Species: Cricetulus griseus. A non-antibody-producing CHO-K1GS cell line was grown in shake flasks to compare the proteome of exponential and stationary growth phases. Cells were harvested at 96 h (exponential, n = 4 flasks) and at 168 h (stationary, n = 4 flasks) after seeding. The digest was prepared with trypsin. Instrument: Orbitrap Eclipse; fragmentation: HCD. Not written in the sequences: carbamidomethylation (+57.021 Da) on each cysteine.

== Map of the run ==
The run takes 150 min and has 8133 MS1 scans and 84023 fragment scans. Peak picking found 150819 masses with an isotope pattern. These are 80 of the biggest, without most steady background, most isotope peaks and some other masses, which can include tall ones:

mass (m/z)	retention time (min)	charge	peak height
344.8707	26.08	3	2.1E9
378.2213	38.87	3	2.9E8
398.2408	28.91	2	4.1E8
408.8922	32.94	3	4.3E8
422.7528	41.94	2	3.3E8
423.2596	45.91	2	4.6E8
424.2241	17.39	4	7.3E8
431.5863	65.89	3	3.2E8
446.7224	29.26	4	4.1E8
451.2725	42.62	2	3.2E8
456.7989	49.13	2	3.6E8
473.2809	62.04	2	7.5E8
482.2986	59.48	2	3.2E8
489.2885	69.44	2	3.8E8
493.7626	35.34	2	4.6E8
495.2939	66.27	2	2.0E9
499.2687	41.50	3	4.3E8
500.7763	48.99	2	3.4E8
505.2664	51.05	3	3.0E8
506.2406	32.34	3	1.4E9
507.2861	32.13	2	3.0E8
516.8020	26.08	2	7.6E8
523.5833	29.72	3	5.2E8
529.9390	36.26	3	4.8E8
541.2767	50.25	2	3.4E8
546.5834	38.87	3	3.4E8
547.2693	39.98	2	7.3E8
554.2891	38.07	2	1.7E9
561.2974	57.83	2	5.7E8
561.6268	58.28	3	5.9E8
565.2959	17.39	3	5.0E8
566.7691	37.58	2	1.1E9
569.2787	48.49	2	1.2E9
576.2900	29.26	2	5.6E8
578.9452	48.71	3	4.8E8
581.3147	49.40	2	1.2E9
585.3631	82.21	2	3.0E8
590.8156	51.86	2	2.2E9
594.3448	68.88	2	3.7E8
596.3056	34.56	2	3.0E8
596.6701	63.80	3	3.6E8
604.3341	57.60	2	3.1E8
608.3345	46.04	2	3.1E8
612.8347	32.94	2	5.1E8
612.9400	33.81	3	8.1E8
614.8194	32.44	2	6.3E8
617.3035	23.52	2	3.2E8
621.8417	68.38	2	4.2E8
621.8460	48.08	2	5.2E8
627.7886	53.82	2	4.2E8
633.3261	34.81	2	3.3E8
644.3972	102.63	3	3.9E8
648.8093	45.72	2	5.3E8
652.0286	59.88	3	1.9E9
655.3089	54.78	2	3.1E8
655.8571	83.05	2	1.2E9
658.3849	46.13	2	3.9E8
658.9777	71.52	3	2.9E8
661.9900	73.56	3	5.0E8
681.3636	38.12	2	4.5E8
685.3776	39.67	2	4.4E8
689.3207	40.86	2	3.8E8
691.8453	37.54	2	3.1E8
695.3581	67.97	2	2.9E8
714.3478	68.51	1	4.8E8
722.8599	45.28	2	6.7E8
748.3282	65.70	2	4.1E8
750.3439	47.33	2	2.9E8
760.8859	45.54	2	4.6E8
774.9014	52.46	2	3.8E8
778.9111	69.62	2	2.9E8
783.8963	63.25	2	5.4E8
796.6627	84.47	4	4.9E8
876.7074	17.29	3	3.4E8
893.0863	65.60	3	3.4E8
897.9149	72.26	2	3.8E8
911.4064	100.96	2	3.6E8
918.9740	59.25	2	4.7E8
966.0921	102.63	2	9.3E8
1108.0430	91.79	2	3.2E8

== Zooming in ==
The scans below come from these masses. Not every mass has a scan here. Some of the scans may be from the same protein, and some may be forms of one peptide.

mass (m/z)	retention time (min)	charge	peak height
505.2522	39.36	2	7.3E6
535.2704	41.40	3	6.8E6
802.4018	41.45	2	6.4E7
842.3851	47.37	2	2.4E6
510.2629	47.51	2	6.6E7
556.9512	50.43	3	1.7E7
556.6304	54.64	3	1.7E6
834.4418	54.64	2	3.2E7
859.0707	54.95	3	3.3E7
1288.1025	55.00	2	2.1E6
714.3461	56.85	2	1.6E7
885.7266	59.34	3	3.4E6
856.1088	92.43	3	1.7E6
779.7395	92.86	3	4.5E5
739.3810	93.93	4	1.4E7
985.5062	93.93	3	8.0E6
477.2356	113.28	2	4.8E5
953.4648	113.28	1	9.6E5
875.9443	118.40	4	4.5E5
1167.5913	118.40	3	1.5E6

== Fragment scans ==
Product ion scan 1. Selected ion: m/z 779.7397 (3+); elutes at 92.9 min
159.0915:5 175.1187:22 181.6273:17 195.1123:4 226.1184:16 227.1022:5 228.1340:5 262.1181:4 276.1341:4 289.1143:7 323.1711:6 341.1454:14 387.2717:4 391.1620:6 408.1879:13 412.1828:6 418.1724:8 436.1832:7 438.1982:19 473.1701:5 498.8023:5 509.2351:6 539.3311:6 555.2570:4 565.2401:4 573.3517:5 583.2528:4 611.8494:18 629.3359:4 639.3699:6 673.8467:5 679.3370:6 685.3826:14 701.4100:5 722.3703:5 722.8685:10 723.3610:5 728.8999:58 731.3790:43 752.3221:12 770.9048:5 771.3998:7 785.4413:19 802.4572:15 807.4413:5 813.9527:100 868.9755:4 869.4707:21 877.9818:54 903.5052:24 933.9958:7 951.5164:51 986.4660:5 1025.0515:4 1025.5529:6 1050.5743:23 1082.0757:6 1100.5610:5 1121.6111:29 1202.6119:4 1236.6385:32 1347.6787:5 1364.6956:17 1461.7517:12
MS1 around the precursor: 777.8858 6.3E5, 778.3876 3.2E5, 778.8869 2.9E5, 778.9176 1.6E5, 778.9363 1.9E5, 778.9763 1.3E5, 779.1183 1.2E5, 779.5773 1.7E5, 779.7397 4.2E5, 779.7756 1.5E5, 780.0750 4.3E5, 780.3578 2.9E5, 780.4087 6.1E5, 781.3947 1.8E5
Plausible peptides:
1) SSGGFFQGISFPEISTRPPLGR, confident
Protein: Lamina-associated polypeptide 2, isoforms beta/delta/epsilon/gamma (H671_1g3499, A0A061ILB0)
Identified fragments:
  175.1187 y1
  539.3311 y5
  498.8023 y9^2
  611.8494 y11^2
  685.3826 y12^2
  728.8999 y13^2
  785.4413 y14^2
  813.9527 y15^2
  877.9818 y16^2
  951.5164 y17^2
  1025.0515 y18^2
  1082.0757 y20^2
  289.1143 b4
  436.1832 b5
  583.2528 b6
  868.9755 y16-H2O^2
  869.4707 y16-NH3^2
  418.1724 b5-H2O
  565.2401 b6-H2O
  408.1879 a5
  555.2570 a6
  195.1123 int. PP
  227.1022 int. PE
  262.1181 int. GGF
  276.1341 int. FQ
  1025.5529 y18^2 isotope

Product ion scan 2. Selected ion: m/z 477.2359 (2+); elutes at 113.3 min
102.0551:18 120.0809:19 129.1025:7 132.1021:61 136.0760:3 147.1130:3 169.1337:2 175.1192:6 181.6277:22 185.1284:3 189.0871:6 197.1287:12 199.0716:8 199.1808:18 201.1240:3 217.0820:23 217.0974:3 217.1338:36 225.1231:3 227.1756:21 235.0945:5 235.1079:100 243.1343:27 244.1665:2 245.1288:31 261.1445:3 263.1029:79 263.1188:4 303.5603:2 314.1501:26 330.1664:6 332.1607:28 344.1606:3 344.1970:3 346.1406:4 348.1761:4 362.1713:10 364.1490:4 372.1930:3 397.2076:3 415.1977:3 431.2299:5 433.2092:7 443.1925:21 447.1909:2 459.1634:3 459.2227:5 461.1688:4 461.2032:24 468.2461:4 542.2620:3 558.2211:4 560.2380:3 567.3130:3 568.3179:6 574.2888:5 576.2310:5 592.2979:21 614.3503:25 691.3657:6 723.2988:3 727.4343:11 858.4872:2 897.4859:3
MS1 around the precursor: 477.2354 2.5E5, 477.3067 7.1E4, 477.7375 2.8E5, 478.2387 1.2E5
Plausible peptides:
1) DFVPFSEL, confident
Protein: Lamina-associated polypeptide 2, isoforms beta/delta/epsilon/gamma (H671_1g3499, A0A061ILB0)
Identified fragments:
  132.1021 y1
  261.1445 y2
  348.1761 y3
  592.2979 y5
  691.3657 y6
  263.1029 b2
  362.1713 b3
  459.2227 b4
  243.1343 y2-H2O
  330.1664 y3-H2O
  574.2888 y5-H2O
  344.1606 b3-H2O
  235.1079 a2
  431.2299 a4
  169.1337 int. VP-CO
  189.0871 int. SE-CO
  197.1287 int. VP
  199.0716 int. SE-H2O
  217.0820 int. SE
  217.1338 int. PF-CO
  245.1288 int. PF
  314.1501 int. PFS-H2O
  332.1607 int. PFS
  344.1970 int. FVP
  346.1406 int. FSE-H2O
  364.1490 int. FSE
  461.2032 int. PFSE
  102.0551 Imm-E
  120.0809 Imm-F

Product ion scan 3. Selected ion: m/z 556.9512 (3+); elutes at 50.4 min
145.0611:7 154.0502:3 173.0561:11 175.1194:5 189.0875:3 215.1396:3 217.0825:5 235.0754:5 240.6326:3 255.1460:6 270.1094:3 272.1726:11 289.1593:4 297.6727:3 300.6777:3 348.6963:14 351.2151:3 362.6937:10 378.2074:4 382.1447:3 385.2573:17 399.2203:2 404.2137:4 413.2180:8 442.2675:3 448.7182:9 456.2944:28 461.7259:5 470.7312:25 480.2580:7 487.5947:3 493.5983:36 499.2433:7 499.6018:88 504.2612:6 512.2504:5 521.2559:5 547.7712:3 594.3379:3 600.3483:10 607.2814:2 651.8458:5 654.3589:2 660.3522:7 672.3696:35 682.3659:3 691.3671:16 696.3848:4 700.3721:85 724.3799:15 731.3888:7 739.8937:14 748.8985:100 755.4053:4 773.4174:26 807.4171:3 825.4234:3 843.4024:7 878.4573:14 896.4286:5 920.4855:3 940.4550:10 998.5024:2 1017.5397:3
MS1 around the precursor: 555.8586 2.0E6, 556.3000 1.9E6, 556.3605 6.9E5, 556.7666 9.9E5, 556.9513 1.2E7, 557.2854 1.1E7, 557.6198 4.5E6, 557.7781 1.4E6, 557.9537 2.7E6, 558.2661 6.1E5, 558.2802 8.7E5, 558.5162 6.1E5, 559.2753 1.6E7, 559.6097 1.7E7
Plausible peptides:
1) GDPPREPFTDTALPR, confident
Protein: Lamina-associated polypeptide 2, isoforms beta/delta/epsilon/gamma (H671_1g3499, A0A061ILB0)
Identified fragments:
  175.1194 y1
  272.1726 y2
  385.2573 y3
  456.2944 y4
  672.3696 y6
  773.4174 y7
  920.4855 y8
  1017.5397 y9
  651.8458 y11^2
  700.3721 y12^2
  748.8985 y13^2
  499.6018 y13^3
  173.0561 b2
  270.1094 b3
  896.4286 b8
  448.7182 b8^2
  499.2433 b9^2
  607.2814 b11^2
  255.1460 y2-NH3
  654.3589 y6-H2O
  755.4053 y7-H2O
  378.2074 y7-H2O^2
  691.3671 y12-H2O^2
  739.8937 y13-H2O^2
  145.0611 a2
  189.0875 int. TD-CO
  217.0825 int. TD
  351.2151 int. PPR
  480.2580 int. PPRE
  724.3799 int. PPREPF

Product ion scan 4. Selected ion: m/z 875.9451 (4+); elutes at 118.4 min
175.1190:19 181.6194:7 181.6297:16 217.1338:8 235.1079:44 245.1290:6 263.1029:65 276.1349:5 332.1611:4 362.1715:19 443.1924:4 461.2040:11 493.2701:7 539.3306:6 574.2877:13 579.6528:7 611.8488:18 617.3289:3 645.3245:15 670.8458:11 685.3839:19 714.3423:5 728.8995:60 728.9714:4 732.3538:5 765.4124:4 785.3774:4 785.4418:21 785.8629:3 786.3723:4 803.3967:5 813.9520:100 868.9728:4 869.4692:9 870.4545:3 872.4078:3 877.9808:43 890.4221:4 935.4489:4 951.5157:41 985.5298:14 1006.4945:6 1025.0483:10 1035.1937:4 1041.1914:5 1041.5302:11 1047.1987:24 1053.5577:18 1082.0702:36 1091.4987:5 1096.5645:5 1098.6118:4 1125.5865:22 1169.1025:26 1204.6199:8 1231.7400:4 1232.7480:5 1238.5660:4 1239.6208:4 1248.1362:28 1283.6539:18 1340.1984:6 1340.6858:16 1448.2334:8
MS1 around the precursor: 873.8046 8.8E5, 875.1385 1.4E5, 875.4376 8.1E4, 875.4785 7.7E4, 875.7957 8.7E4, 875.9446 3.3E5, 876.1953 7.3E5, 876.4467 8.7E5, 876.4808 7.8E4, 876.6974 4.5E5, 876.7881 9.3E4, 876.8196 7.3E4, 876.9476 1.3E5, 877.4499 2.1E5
Compared with scan 1, the neutral mass is about 1163.55 Da heavier. Shared peaks include that scan's y12^2, y13^2, y14^2, y15^2, y16^2, y17^2, y18^2 and y20^2.
Plausible peptides:
1) DFVPFSELASASSGGFFQGISFPEISTRPPLGR, confident
Protein: Lamina-associated polypeptide 2, isoforms beta/delta/epsilon/gamma (H671_1g3499, A0A061ILB0)
Identified fragments:
  175.1190 y1
  539.3306 y5
  611.8488 y11^2
  685.3839 y12^2
  728.8995 y13^2
  785.4418 y14^2
  813.9520 y15^2
  877.9808 y16^2
  951.5157 y17^2
  1025.0483 y18^2
  1053.5577 y19^2
  1082.0702 y20^2
  1125.5865 y21^2
  1169.1025 y22^2
  1204.6199 y23^2
  1248.1362 y24^2
  1283.6539 y25^2
  1340.1984 y26^2
  1448.2334 y28^2
  1047.1987 y30^3
  263.1029 b2
  362.1715 b3
  935.4489 b8
  1006.4945 b9
  868.9728 y16-H2O^2
  869.4692 y16-NH3^2
  1239.6208 y24-NH3^2
  235.1079 a2
  217.1338 int. PF-CO
  245.1290 int. PF
  276.1349 int. FQ
  332.1611 int. PFS
  461.2040 int. PFSE
  574.2877 int. PFSEL
  645.3245 int. PFSELA

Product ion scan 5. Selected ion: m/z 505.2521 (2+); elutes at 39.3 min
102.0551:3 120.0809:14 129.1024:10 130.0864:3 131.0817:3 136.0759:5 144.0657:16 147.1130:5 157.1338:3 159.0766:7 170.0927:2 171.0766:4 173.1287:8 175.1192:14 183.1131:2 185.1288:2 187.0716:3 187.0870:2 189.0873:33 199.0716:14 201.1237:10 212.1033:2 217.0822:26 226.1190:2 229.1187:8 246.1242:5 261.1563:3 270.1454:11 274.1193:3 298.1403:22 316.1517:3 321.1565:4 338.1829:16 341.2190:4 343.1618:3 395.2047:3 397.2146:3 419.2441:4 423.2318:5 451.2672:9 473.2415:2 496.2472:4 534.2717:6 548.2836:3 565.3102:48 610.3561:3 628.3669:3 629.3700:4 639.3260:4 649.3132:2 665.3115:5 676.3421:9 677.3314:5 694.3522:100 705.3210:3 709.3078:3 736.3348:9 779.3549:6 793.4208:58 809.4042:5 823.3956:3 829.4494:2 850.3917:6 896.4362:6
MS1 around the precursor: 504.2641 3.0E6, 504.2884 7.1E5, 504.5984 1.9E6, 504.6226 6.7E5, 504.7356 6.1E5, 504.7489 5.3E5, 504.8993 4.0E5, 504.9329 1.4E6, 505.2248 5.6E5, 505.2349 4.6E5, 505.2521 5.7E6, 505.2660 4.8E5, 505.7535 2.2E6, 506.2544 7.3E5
Plausible peptides:
1) DTVENIYR, confident
Protein: Lamina-associated polypeptide 2, isoforms beta/delta/epsilon/gamma (H671_1g3499, A0A061ILB0)
Identified fragments:
  175.1192 y1
  338.1829 y2
  451.2672 y3
  565.3102 y4
  694.3522 y5
  793.4208 y6
  397.2146 y6^2
  217.0822 b2
  316.1517 b3
  321.1565 y2-NH3
  548.2836 y4-NH3
  676.3421 y5-H2O
  677.3314 y5-NH3
  199.0716 b2-H2O
  298.1403 b3-H2O
  189.0873 a2
  496.2472 precursor-H2O^2
  173.1287 int. TV-CO
  183.1131 int. TV-H2O
  201.1237 int. TV
  229.1187 int. VE
  343.1618 int. VEN
  102.0551 Imm-E
  136.0759 Imm-Y
Likely also present: ASANMDLMR, charge 2, m/z 504.73; its peaks: b2 159.0766, y3 419.2441, y4 534.2717, y5 665.3115, y6 779.3549, y7 850.3917

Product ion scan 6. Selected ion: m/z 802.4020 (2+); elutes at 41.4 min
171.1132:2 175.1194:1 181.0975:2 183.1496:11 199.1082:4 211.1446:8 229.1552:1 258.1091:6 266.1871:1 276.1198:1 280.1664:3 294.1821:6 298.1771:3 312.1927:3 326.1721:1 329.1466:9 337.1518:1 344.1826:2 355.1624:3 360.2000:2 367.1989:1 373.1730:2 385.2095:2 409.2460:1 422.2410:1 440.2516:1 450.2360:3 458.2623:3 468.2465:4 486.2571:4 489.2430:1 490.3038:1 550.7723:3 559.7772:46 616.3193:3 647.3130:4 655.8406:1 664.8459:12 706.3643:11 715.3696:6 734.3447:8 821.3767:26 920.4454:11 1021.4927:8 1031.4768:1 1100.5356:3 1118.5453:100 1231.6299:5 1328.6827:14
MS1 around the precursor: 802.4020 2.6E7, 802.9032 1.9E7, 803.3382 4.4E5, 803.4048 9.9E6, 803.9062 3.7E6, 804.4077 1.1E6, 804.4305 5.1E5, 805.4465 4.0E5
Plausible peptides:
1) SSTPLPTVSSSAENAR, confident
Protein: Lamina-associated polypeptide 2, isoforms beta/delta/epsilon/gamma (H671_1g3499, A0A061ILB0)
Identified fragments:
  175.1194 y1
  360.2000 y3
  489.2430 y4
  647.3130 y6
  734.3447 y7
  821.3767 y8
  920.4454 y9
  1021.4927 y10
  1118.5453 y11
  559.7772 y11^2
  1231.6299 y12
  616.3193 y12^2
  1328.6827 y13
  664.8459 y13^2
  715.3696 y14^2
  276.1198 b3
  373.1730 b4
  486.2571 b5
  1100.5356 y11-H2O
  550.7723 y11-H2O^2
  655.8406 y13-H2O^2
  706.3643 y14-H2O^2
  258.1091 b3-H2O
  355.1624 b4-H2O
  468.2465 b5-H2O
  458.2623 a5
  171.1132 int. TP-CO
  181.0975 int. TP-H2O
  183.1496 int. PL-CO
  199.1082 int. TP
  211.1446 int. PL
  280.1664 int. PTV-H2O
  294.1821 int. TPL-H2O
  298.1771 int. PTV
  312.1927 int. TPL
  385.2095 int. PTVS
  409.2460 int. TPLP

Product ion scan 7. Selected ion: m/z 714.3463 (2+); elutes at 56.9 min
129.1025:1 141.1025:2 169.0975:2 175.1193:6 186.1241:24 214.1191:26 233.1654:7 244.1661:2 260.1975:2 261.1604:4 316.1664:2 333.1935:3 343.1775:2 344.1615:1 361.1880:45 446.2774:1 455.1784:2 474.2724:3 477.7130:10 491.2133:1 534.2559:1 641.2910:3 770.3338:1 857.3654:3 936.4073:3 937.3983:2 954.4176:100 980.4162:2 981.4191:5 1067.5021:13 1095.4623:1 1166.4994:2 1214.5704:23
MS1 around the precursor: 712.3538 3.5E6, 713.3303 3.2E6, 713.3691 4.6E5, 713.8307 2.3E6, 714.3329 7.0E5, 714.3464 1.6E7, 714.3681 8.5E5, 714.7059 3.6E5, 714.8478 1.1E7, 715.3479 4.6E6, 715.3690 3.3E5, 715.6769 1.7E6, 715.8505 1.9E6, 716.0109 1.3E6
Plausible peptides:
1) NVFIPSESTYDR, confident
Protein: Lamina-associated polypeptide 2, isoforms beta/delta/epsilon/gamma (H671_1g3499, A0A061ILB0)
Identified fragments:
  175.1193 y1
  641.2910 y5
  770.3338 y6
  857.3654 y7
  954.4176 y8
  477.7130 y8^2
  1067.5021 y9
  534.2559 y9^2
  1214.5704 y10
  214.1191 b2
  361.1880 b3
  474.2724 b4
  936.4073 y8-H2O
  937.3983 y8-NH3
  343.1775 b3-H2O
  344.1615 b3-NH3
  186.1241 a2
  333.1935 a3
  446.2774 a4
  233.1654 int. FI-CO
  261.1604 int. FI

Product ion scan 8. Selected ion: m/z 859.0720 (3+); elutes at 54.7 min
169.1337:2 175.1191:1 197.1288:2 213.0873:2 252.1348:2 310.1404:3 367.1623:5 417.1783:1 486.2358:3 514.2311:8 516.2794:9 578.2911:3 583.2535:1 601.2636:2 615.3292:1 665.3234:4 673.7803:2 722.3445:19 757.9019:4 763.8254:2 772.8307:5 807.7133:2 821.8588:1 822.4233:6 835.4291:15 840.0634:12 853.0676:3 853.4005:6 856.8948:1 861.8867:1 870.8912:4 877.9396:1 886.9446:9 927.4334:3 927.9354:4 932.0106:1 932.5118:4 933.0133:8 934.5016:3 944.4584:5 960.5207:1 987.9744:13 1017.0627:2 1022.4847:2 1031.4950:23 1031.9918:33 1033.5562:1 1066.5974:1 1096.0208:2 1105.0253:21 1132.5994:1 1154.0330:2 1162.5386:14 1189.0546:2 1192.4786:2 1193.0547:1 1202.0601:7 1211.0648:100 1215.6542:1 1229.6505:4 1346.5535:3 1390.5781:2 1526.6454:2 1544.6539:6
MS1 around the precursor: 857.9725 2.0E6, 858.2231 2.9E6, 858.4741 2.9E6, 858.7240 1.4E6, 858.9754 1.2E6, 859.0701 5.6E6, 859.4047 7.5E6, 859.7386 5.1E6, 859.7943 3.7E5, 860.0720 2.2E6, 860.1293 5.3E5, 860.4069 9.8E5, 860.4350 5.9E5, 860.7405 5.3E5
Plausible peptides:
1) GPPDFSSDEEREPTPVLGSGTSTGR, confident
Protein: Lamina-associated polypeptide 2, isoforms beta/delta/epsilon/gamma (H671_1g3499, A0A061ILB0)
Identified fragments:
  175.1191 y1
  578.2911 y6
  665.3234 y7
  722.3445 y8
  835.4291 y9
  934.5016 y10
  516.2794 y11^2
  1132.5994 y12
  1229.6505 y13
  615.3292 y13^2
  757.9019 y15^2
  822.4233 y16^2
  886.9446 y17^2
  944.4584 y18^2
  987.9744 y19^2
  1031.4950 y20^2
  1105.0253 y21^2
  1162.5386 y22^2
  1211.0648 y23^2
  807.7133 y23^3
  840.0634 y24^3
  252.1348 b3
  367.1623 b4
  514.2311 b5
  601.2636 b6
  1346.5535 b12
  673.7803 b12^2
  1544.6539 b14
  772.8307 b14^2
  870.8912 b16^2
  927.4334 b17^2
  877.9396 y17-H2O^2
  1022.4847 y20-H2O^2
  1096.0208 y21-H2O^2
  1154.0330 y22-NH3^2
  1202.0601 y23-H2O^2
  583.2535 b6-H2O
  1526.6454 b14-H2O
  763.8254 b14-H2O^2
  861.8867 b16-H2O^2
  486.2358 a5
  853.0676 precursor-H2O^3
  853.4005 precursor-NH3^3
  169.1337 int. PV-CO
  197.1288 int. PV
  213.0873 int. PD
  310.1404 int. PPD
  927.9354 b17^2 isotope
  1031.9918 y20^2 isotope

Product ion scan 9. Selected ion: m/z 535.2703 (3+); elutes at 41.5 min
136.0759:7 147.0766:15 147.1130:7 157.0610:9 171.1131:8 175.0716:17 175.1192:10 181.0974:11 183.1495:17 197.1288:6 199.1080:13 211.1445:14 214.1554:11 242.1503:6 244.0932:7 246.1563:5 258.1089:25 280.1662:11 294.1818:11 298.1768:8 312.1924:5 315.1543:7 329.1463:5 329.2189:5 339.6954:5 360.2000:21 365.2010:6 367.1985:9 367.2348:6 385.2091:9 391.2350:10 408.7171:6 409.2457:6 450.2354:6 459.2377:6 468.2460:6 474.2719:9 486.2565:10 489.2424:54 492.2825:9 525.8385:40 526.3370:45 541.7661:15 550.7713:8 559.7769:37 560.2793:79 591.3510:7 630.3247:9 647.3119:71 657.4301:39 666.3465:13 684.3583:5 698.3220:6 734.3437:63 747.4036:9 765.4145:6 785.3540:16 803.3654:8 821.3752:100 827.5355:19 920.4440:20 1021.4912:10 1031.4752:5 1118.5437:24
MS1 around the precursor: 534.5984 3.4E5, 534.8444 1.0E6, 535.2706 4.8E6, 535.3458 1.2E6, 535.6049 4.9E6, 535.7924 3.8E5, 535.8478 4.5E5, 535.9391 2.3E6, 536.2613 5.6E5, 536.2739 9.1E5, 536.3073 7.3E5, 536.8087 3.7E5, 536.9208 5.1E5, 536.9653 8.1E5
The same neutral mass as scan 6, at another charge and at about the same time. Recurring here: that scan's y4, y6, y7, y8, y9, y10, y11 and y11^2.
Plausible peptides:
1) SSTPLPTVSSSAENAR, confident
Protein: Lamina-associated polypeptide 2, isoforms beta/delta/epsilon/gamma (H671_1g3499, A0A061ILB0)
Identified fragments:
  175.1192 y1
  246.1563 y2
  360.2000 y3
  489.2424 y4
  560.2793 y5
  647.3119 y6
  734.3437 y7
  821.3752 y8
  920.4440 y9
  1021.4912 y10
  1118.5437 y11
  559.7769 y11^2
  175.0716 b2
  486.2565 b5
  684.3583 b7
  315.1543 y6-H2O^2
  803.3654 y8-H2O
  550.7713 y11-H2O^2
  157.0610 b2-H2O
  258.1089 b3-H2O
  468.2460 b5-H2O
  666.3465 b7-H2O
  765.4145 b8-H2O
  147.0766 a2
  171.1131 int. TP-CO
  181.0974 int. TP-H2O
  183.1495 int. PL-CO
  199.1080 int. TP
  211.1445 int. PL
  244.0932 int. EN
  280.1662 int. PTV-H2O
  294.1818 int. TPL-H2O
  298.1768 int. PTV
  312.1924 int. TPL
  385.2091 int. PTVS
  409.2457 int. TPLP

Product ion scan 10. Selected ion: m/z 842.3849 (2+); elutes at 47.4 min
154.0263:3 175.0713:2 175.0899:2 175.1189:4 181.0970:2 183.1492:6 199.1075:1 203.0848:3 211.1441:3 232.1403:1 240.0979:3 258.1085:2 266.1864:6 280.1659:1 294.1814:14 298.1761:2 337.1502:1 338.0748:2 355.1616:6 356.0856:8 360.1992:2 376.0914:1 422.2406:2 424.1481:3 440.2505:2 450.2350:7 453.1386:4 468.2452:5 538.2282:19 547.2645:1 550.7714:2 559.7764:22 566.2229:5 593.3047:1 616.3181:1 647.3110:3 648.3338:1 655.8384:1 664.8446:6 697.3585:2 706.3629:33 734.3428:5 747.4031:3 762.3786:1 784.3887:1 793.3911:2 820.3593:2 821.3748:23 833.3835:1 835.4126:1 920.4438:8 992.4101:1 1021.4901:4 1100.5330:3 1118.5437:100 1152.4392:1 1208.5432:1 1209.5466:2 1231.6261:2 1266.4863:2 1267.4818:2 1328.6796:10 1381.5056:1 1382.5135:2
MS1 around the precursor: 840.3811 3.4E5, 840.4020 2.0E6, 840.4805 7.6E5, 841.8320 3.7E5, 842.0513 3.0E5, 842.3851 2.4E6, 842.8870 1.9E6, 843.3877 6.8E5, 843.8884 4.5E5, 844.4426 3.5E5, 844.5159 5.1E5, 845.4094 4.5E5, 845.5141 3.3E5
Relative to scan 6, this peptide measures about 79.97 Da heavier. Recurring here: that scan's y9, y10, y11, y11^2, y12, y12^2, y13 and y13^2. Shifted by that mass: scan 6's b3 to 356.0856, b4 to 453.1386, b5 to 566.2229.
Plausible peptides:
1) SST[Phospho]PLPTVSSSAENAR, probable
Protein: Lamina-associated polypeptide 2, isoforms beta/delta/epsilon/gamma (H671_1g3499, A0A061ILB0)
Identified fragments:
  175.1189 y1
  360.1992 y3
  647.3110 y6
  734.3428 y7
  821.3748 y8
  920.4438 y9
  1021.4901 y10
  1118.5437 y11
  559.7764 y11^2
  1231.6261 y12
  616.3181 y12^2
  1328.6796 y13
  664.8446 y13^2
  175.0713 b2
  356.0856 b3
  453.1386 b4
  566.2229 b5
  1100.5330 y11-H2O
  550.7714 y11-H2O^2
  655.8384 y13-H2O^2
  706.3629 y14-H3PO4^2
  258.1085 b3-H3PO4
  338.0748 b3-H2O
  355.1616 b4-H3PO4
  468.2452 b5-H3PO4
  538.2282 a5
  793.3911 precursor-H3PO4^2
  833.3835 precursor-H2O^2
  181.0970 int. PT-H2O
  183.1492 int. PL-CO
  199.1075 int. PT
  211.1441 int. PL
  280.1659 int. PTV-H2O
  298.1761 int. PTV

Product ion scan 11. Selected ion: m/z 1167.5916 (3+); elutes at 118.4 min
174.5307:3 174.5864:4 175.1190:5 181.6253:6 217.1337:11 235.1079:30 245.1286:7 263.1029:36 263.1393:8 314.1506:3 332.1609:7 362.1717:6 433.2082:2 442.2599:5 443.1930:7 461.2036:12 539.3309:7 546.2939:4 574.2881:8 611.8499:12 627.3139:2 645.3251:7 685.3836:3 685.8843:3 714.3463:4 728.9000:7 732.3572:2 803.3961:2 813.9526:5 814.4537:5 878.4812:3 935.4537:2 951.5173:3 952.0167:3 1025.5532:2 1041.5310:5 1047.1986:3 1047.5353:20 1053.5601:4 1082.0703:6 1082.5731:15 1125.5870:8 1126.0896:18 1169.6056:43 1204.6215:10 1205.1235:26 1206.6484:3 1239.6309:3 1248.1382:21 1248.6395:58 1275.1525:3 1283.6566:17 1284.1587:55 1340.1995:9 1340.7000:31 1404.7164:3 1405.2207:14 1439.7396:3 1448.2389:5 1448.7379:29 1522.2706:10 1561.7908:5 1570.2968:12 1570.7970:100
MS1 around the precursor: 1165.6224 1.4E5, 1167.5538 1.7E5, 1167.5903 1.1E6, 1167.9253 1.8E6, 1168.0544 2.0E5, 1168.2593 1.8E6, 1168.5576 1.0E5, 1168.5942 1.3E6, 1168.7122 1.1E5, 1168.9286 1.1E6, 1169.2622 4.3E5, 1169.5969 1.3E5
The same neutral mass as scan 4, at another charge and at about the same time. Recurring here: scan 4's y20^2, y21^2, y23^2, y24^2, y25^2, y26^2, y28^2 and y30^3.
Plausible peptides:
1) DFVPFSELASASSGGFFQGISFPEISTRPPLGR, confident
Protein: Lamina-associated polypeptide 2, isoforms beta/delta/epsilon/gamma (H671_1g3499, A0A061ILB0)
Identified fragments:
  175.1190 y1
  539.3309 y5
  442.2599 y8^2
  611.8499 y11^2
  685.3836 y12^2
  728.9000 y13^2
  813.9526 y15^2
  951.5173 y17^2
  1053.5601 y19^2
  1082.0703 y20^2
  1125.5870 y21^2
  1204.6215 y23^2
  1248.1382 y24^2
  1283.6566 y25^2
  1340.1995 y26^2
  1404.7164 y27^2
  1448.2389 y28^2
  1570.2968 y30^2
  1047.1986 y30^3
  263.1029 b2
  362.1717 b3
  935.4537 b8
  1239.6309 y24-NH3^2
  1275.1525 y25-NH3^2
  1561.7908 y30-NH3^2
  235.1079 a2
  314.1506 int. PFS-H2O
  332.1609 int. PFS
  461.2036 int. PFSE
  574.2881 int. PFSEL
  645.3251 int. PFSELA
  685.8843 y12^2 isotope
  814.4537 y15^2 isotope
  952.0167 y17^2 isotope
  1082.5731 y20^2 isotope
  1126.0896 y21^2 isotope
  1205.1235 y23^2 isotope
  1248.6395 y24^2 isotope

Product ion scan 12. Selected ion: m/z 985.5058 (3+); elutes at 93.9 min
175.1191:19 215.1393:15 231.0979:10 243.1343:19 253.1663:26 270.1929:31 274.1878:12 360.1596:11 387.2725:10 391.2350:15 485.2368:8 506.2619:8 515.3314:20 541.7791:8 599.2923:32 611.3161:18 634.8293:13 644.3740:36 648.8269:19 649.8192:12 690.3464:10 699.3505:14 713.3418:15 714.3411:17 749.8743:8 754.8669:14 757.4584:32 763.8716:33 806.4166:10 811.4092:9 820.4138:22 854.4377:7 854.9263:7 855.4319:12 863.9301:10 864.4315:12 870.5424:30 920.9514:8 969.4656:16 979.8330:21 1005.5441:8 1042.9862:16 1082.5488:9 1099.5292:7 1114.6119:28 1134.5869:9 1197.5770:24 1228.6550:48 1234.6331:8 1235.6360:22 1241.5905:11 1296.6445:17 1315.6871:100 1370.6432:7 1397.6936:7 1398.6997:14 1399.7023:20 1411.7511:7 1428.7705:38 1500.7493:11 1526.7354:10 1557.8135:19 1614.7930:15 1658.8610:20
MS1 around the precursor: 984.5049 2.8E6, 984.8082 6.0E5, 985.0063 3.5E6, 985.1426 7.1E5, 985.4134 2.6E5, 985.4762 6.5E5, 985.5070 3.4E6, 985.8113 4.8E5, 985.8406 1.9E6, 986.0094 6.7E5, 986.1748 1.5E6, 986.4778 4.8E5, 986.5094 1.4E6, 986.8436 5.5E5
Plausible peptides:
1) LRPEDKDDLDVTELSNEDLLEQLVR, confident
Protein: Lamina-associated polypeptide 2, isoforms beta/delta/epsilon/gamma (H671_1g3499, A0A061ILB0)
Identified fragments:
  175.1191 y1
  274.1878 y2
  387.2725 y3
  515.3314 y4
  644.3740 y5
  757.4584 y6
  870.5424 y7
  1114.6119 y9
  1228.6550 y10
  1315.6871 y11
  1428.7705 y12
  1557.8135 y13
  1658.8610 y14
  270.1929 b2
  611.3161 b5
  854.4377 b7
  969.4656 b8
  485.2368 b8^2
  1082.5488 b9
  541.7791 b9^2
  1197.5770 b10
  599.2923 b10^2
  1296.6445 b11
  648.8269 b11^2
  1397.6936 b12
  699.3505 b12^2
  1526.7354 b13
  763.8716 b13^2
  820.4138 b14^2
  863.9301 b15^2
  920.9514 b16^2
  1042.9862 b18^2
  1099.5292 b19^2
  1411.7511 y12-NH3
  253.1663 b2-NH3
  690.3464 b12-H2O^2
  754.8669 b13-H2O^2
  811.4092 b14-H2O^2
  854.9263 b15-H2O^2
  979.8330 precursor-NH3^3
  215.1393 int. EL-CO
  231.0979 int. TE
  243.1343 int. EL
  855.4319 b15-H2O^2 isotope
  864.4315 b15^2 isotope

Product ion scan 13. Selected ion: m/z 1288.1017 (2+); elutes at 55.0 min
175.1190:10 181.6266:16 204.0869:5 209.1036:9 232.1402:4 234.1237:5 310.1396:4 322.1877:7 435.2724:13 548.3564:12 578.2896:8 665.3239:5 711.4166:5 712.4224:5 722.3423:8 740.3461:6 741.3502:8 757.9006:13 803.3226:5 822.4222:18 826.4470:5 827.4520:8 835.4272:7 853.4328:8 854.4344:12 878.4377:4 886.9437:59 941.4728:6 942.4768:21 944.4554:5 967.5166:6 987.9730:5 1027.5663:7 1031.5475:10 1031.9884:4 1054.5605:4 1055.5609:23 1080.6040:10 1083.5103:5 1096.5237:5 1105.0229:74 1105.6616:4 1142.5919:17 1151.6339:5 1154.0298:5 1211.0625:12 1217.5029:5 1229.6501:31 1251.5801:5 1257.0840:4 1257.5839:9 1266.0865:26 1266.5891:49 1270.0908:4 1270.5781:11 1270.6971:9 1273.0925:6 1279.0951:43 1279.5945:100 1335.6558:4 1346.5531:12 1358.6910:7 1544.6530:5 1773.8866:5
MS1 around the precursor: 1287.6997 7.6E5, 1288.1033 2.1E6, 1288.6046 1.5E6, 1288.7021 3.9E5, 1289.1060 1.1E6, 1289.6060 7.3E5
Same neutral mass as scan 8, in a different charge state and at about the same time. The peaks in common include scan 8's y13, y15^2, y16^2, y17^2, y18^2, y19^2, y21^2 and y23^2.
Plausible peptides:
1) GPPDFSSDEEREPTPVLGSGTSTGR, confident
Protein: Lamina-associated polypeptide 2, isoforms beta/delta/epsilon/gamma (H671_1g3499, A0A061ILB0)
Identified fragments:
  175.1190 y1
  232.1402 y2
  578.2896 y6
  665.3239 y7
  722.3423 y8
  835.4272 y9
  1031.5475 y11
  1229.6501 y13
  1358.6910 y14
  757.9006 y15^2
  822.4222 y16^2
  886.9437 y17^2
  944.4554 y18^2
  987.9730 y19^2
  1105.0229 y21^2
  1211.0625 y23^2
  803.3226 b8
  1217.5029 b11
  1346.5531 b12
  1544.6530 b14
  878.4377 y17-NH3^2
  1154.0298 y22-NH3^2
  234.1237 b3-H2O
  1279.0951 precursor-H2O^2
  1279.5945 precursor-NH3^2
  310.1396 int. PPD

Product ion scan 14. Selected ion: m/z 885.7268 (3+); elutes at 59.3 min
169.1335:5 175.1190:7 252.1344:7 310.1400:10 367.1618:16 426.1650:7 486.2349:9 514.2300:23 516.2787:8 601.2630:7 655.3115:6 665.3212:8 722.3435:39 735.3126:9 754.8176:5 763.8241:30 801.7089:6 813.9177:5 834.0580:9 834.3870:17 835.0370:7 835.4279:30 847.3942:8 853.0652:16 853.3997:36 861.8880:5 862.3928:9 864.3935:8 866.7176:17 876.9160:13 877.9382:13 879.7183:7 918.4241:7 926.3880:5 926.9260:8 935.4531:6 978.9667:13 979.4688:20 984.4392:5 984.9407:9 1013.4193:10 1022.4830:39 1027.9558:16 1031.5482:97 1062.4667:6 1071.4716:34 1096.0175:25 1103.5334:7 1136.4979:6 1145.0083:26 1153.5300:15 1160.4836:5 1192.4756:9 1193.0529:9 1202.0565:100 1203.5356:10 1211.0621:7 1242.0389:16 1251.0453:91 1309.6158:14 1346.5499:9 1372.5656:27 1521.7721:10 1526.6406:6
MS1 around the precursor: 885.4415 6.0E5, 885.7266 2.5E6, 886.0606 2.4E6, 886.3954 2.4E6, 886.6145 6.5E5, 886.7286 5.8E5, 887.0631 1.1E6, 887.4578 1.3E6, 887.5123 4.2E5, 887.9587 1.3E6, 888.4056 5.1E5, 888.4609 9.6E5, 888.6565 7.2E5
Against scan 8, the neutral mass is about 79.96 Da heavier. Shared peaks include scan 8's b5, b6, b12, y1, y7, y8, y9 and y11^2. Shifted by that mass, divided by the ion's charge: scan 8's y13 to 1309.6158, y13^2 to 655.3115, y17^2 to 926.9260, y18^2 to 984.4392, y19^2 to 1027.9558.
Plausible peptides:
1) GPPDFSSDEEREPT[Phospho]PVLGSGTSTGR, confident
Protein: Lamina-associated polypeptide 2, isoforms beta/delta/epsilon/gamma (H671_1g3499, A0A061ILB0)
Identified fragments:
  175.1190 y1
  665.3212 y7
  722.3435 y8
  835.4279 y9
  1031.5482 y11
  516.2787 y11^2
  1309.6158 y13
  655.3115 y13^2
  926.9260 y17^2
  984.4392 y18^2
  1027.9558 y19^2
  1071.4716 y20^2
  1145.0083 y21^2
  1251.0453 y23^2
  866.7176 y24^3
  252.1344 b3
  367.1618 b4
  514.2300 b5
  601.2630 b6
  1346.5499 b12
  853.3997 y16-H2O^2
  877.9382 y17-H3PO4^2
  935.4531 y18-H3PO4^2
  978.9667 y19-H3PO4^2
  1022.4830 y20-H3PO4^2
  1062.4667 y20-H2O^2
  1096.0175 y21-H3PO4^2
  1136.4979 y21-NH3^2
  1153.5300 y22-H3PO4^2
  1202.0565 y23-H3PO4^2
  1242.0389 y23-H2O^2
  1526.6406 b14-H3PO4
  763.8241 b14-H3PO4^2
  861.8880 b16-H3PO4^2
  918.4241 b17-H3PO4^2
  486.2349 a5
  853.0652 precursor-H3PO4^3
  879.7183 precursor-H2O^3
  310.1400 int. PPD
  862.3928 b16-H3PO4^2 isotope
  979.4688 y19-H3PO4^2 isotope
  984.9407 y18^2 isotope

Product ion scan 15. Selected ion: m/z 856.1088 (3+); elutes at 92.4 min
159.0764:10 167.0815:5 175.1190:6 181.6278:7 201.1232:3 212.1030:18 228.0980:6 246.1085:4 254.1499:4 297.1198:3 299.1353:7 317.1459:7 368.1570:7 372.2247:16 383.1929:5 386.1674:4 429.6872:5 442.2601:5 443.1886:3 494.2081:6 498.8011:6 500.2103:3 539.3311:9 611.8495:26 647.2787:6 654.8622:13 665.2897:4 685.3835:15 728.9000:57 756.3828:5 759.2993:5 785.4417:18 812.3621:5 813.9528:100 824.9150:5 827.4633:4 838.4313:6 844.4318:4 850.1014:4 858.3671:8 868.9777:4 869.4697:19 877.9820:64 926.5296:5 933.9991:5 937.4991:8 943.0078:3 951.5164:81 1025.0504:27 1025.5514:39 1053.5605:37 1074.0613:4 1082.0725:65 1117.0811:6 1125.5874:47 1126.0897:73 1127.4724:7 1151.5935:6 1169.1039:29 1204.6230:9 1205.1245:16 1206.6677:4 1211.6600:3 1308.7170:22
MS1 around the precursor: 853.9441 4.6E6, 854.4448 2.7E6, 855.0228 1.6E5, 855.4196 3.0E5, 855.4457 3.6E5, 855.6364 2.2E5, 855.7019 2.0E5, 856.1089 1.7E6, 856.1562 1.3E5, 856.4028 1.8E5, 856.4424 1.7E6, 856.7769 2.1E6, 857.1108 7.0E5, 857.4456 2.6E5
Against scan 1, the neutral mass is about 229.11 Da heavier. Shared peaks include that scan's y12^2, y13^2, y14^2, y15^2, y16^2, y17^2, y18^2 and y20^2. Shifted by that mass: that scan's b5 to 665.2897 (b8 here), b6 to 812.3621 (b9 here).
Plausible peptides:
1) ASASSGGFFQGISFPEISTRPPLGR, confident
Protein: Lamina-associated polypeptide 2, isoforms beta/delta/epsilon/gamma (H671_1g3499, A0A061ILB0)
Identified fragments:
  175.1190 y1
  539.3311 y5
  442.2601 y8^2
  498.8011 y9^2
  611.8495 y11^2
  685.3835 y12^2
  728.9000 y13^2
  785.4417 y14^2
  813.9528 y15^2
  877.9820 y16^2
  951.5164 y17^2
  1025.0504 y18^2
  1053.5605 y19^2
  1082.0725 y20^2
  1125.5874 y21^2
  1169.1039 y22^2
  1204.6230 y23^2
  159.0764 b2
  317.1459 b4
  665.2897 b8
  812.3621 b9
  868.9777 y16-H2O^2
  869.4697 y16-NH3^2
  943.0078 y17-NH3^2
  1117.0811 y21-NH3^2
  212.1030 b3-H2O
  299.1353 b4-H2O
  386.1674 b5-H2O
  443.1886 b6-H2O
  500.2103 b7-H2O
  647.2787 b8-H2O
  850.1014 precursor-H2O^3
  201.1232 int. IS
  228.0980 int. SAS-H2O
  246.1085 int. SAS
  1025.5514 y18^2 isotope
  1126.0897 y21^2 isotope
  1205.1245 y23^2 isotope

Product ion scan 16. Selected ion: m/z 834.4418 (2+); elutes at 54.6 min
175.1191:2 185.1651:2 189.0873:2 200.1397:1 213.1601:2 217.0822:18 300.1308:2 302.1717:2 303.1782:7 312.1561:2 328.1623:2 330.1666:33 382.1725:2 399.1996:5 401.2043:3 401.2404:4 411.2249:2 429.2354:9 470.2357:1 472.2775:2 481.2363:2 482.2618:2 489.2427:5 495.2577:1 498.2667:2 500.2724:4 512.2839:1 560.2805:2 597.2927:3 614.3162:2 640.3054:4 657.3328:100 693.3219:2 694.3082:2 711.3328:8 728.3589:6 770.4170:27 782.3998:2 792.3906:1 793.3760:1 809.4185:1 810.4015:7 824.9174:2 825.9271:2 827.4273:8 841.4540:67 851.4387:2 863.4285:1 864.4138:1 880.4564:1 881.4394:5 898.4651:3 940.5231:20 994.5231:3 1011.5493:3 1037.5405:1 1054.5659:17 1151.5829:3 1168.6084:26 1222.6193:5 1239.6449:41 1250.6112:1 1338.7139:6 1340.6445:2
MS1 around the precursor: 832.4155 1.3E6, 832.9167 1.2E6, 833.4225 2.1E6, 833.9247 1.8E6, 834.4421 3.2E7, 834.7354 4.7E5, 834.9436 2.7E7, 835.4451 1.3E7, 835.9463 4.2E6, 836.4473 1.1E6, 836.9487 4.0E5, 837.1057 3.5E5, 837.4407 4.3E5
Plausible peptides:
1) SELVANNVALPAGEQR, confident
Protein: Lamina-associated polypeptide 2, isoforms beta/delta/epsilon/gamma (H671_1g3499, A0A061ILB0)
Identified fragments:
  175.1191 y1
  303.1782 y2
  489.2427 y4
  560.2805 y5
  657.3328 y6
  770.4170 y7
  841.4540 y8
  940.5231 y9
  1054.5659 y10
  1168.6084 y11
  1239.6449 y12
  1338.7139 y13
  217.0822 b2
  330.1666 b3
  429.2354 b4
  500.2724 b5
  614.3162 b6
  728.3589 b7
  827.4273 b8
  898.4651 b9
  1011.5493 b10
  640.3054 y6-NH3
  1037.5405 y10-NH3
  1151.5829 y11-NH3
  1222.6193 y12-NH3
  312.1561 b3-H2O
  411.2249 b4-H2O
  482.2618 b5-H2O
  597.2927 b6-NH3
  711.3328 b7-NH3
  809.4185 b8-H2O
  810.4015 b8-NH3
  880.4564 b9-H2O
  881.4394 b9-NH3
  994.5231 b10-NH3
  189.0873 a2
  302.1717 a3
  401.2404 a4
  472.2775 a5
  825.9271 precursor-NH3^2
  185.1651 int. LV-CO
  213.1601 int. LV
  300.1308 int. ANN
  328.1623 int. NNV
  399.1996 int. VANN

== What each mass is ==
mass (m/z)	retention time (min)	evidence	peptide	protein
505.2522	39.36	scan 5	DTVENIYR	Lamina-associated polypeptide 2, isoforms beta/delta/epsilon/gamma (A0A061ILB0)
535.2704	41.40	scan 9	SSTPLPTVSSSAENAR	Lamina-associated polypeptide 2, isoforms beta/delta/epsilon/gamma (A0A061ILB0)
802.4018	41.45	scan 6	SSTPLPTVSSSAENAR	Lamina-associated polypeptide 2, isoforms beta/delta/epsilon/gamma (A0A061ILB0)
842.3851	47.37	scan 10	SST[Phospho]PLPTVSSSAENAR	Lamina-associated polypeptide 2, isoforms beta/delta/epsilon/gamma (A0A061ILB0)
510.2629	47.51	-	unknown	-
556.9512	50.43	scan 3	GDPPREPFTDTALPR	Lamina-associated polypeptide 2, isoforms beta/delta/epsilon/gamma (A0A061ILB0)
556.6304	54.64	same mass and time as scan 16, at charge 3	SELVANNVALPAGEQR	Lamina-associated polypeptide 2, isoforms beta/delta/epsilon/gamma (A0A061ILB0)
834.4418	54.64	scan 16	SELVANNVALPAGEQR	Lamina-associated polypeptide 2, isoforms beta/delta/epsilon/gamma (A0A061ILB0)
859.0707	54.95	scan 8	GPPDFSSDEEREPTPVLGSGTSTGR	Lamina-associated polypeptide 2, isoforms beta/delta/epsilon/gamma (A0A061ILB0)
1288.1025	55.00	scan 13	GPPDFSSDEEREPTPVLGSGTSTGR	Lamina-associated polypeptide 2, isoforms beta/delta/epsilon/gamma (A0A061ILB0)
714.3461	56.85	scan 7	NVFIPSESTYDR	Lamina-associated polypeptide 2, isoforms beta/delta/epsilon/gamma (A0A061ILB0)
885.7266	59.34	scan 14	GPPDFSSDEEREPT[Phospho]PVLGSGTSTGR	Lamina-associated polypeptide 2, isoforms beta/delta/epsilon/gamma (A0A061ILB0)
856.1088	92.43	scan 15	ASASSGGFFQGISFPEISTRPPLGR	Lamina-associated polypeptide 2, isoforms beta/delta/epsilon/gamma (A0A061ILB0)
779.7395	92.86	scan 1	SSGGFFQGISFPEISTRPPLGR	Lamina-associated polypeptide 2, isoforms beta/delta/epsilon/gamma (A0A061ILB0)
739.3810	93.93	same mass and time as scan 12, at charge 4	LRPEDKDDLDVTELSNEDLLEQLVR	Lamina-associated polypeptide 2, isoforms beta/delta/epsilon/gamma (A0A061ILB0)
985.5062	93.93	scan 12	LRPEDKDDLDVTELSNEDLLEQLVR	Lamina-associated polypeptide 2, isoforms beta/delta/epsilon/gamma (A0A061ILB0)
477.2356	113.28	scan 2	DFVPFSEL	Lamina-associated polypeptide 2, isoforms beta/delta/epsilon/gamma (A0A061ILB0)
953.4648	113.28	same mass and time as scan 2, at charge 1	DFVPFSEL	Lamina-associated polypeptide 2, isoforms beta/delta/epsilon/gamma (A0A061ILB0)
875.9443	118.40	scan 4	DFVPFSELASASSGGFFQGISFPEISTRPPLGR	Lamina-associated polypeptide 2, isoforms beta/delta/epsilon/gamma (A0A061ILB0)
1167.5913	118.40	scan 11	DFVPFSELASASSGGFFQGISFPEISTRPPLGR	Lamina-associated polypeptide 2, isoforms beta/delta/epsilon/gamma (A0A061ILB0)

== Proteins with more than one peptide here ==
- Scans 1, 2, 3, 4, 5, 6, 7, 8, 9, 10, 11, 12, 13, 14, 15 and 16: 11 peptides of Lamina-associated polypeptide 2, isoforms beta/delta/epsilon/gamma (H671_1g3499, A0A061ILB0). These scans cover residues 18-33, 61-85, 101-125, 157-172, 201-233, 247-261, 273-284 and 322-329 of its 965 residues.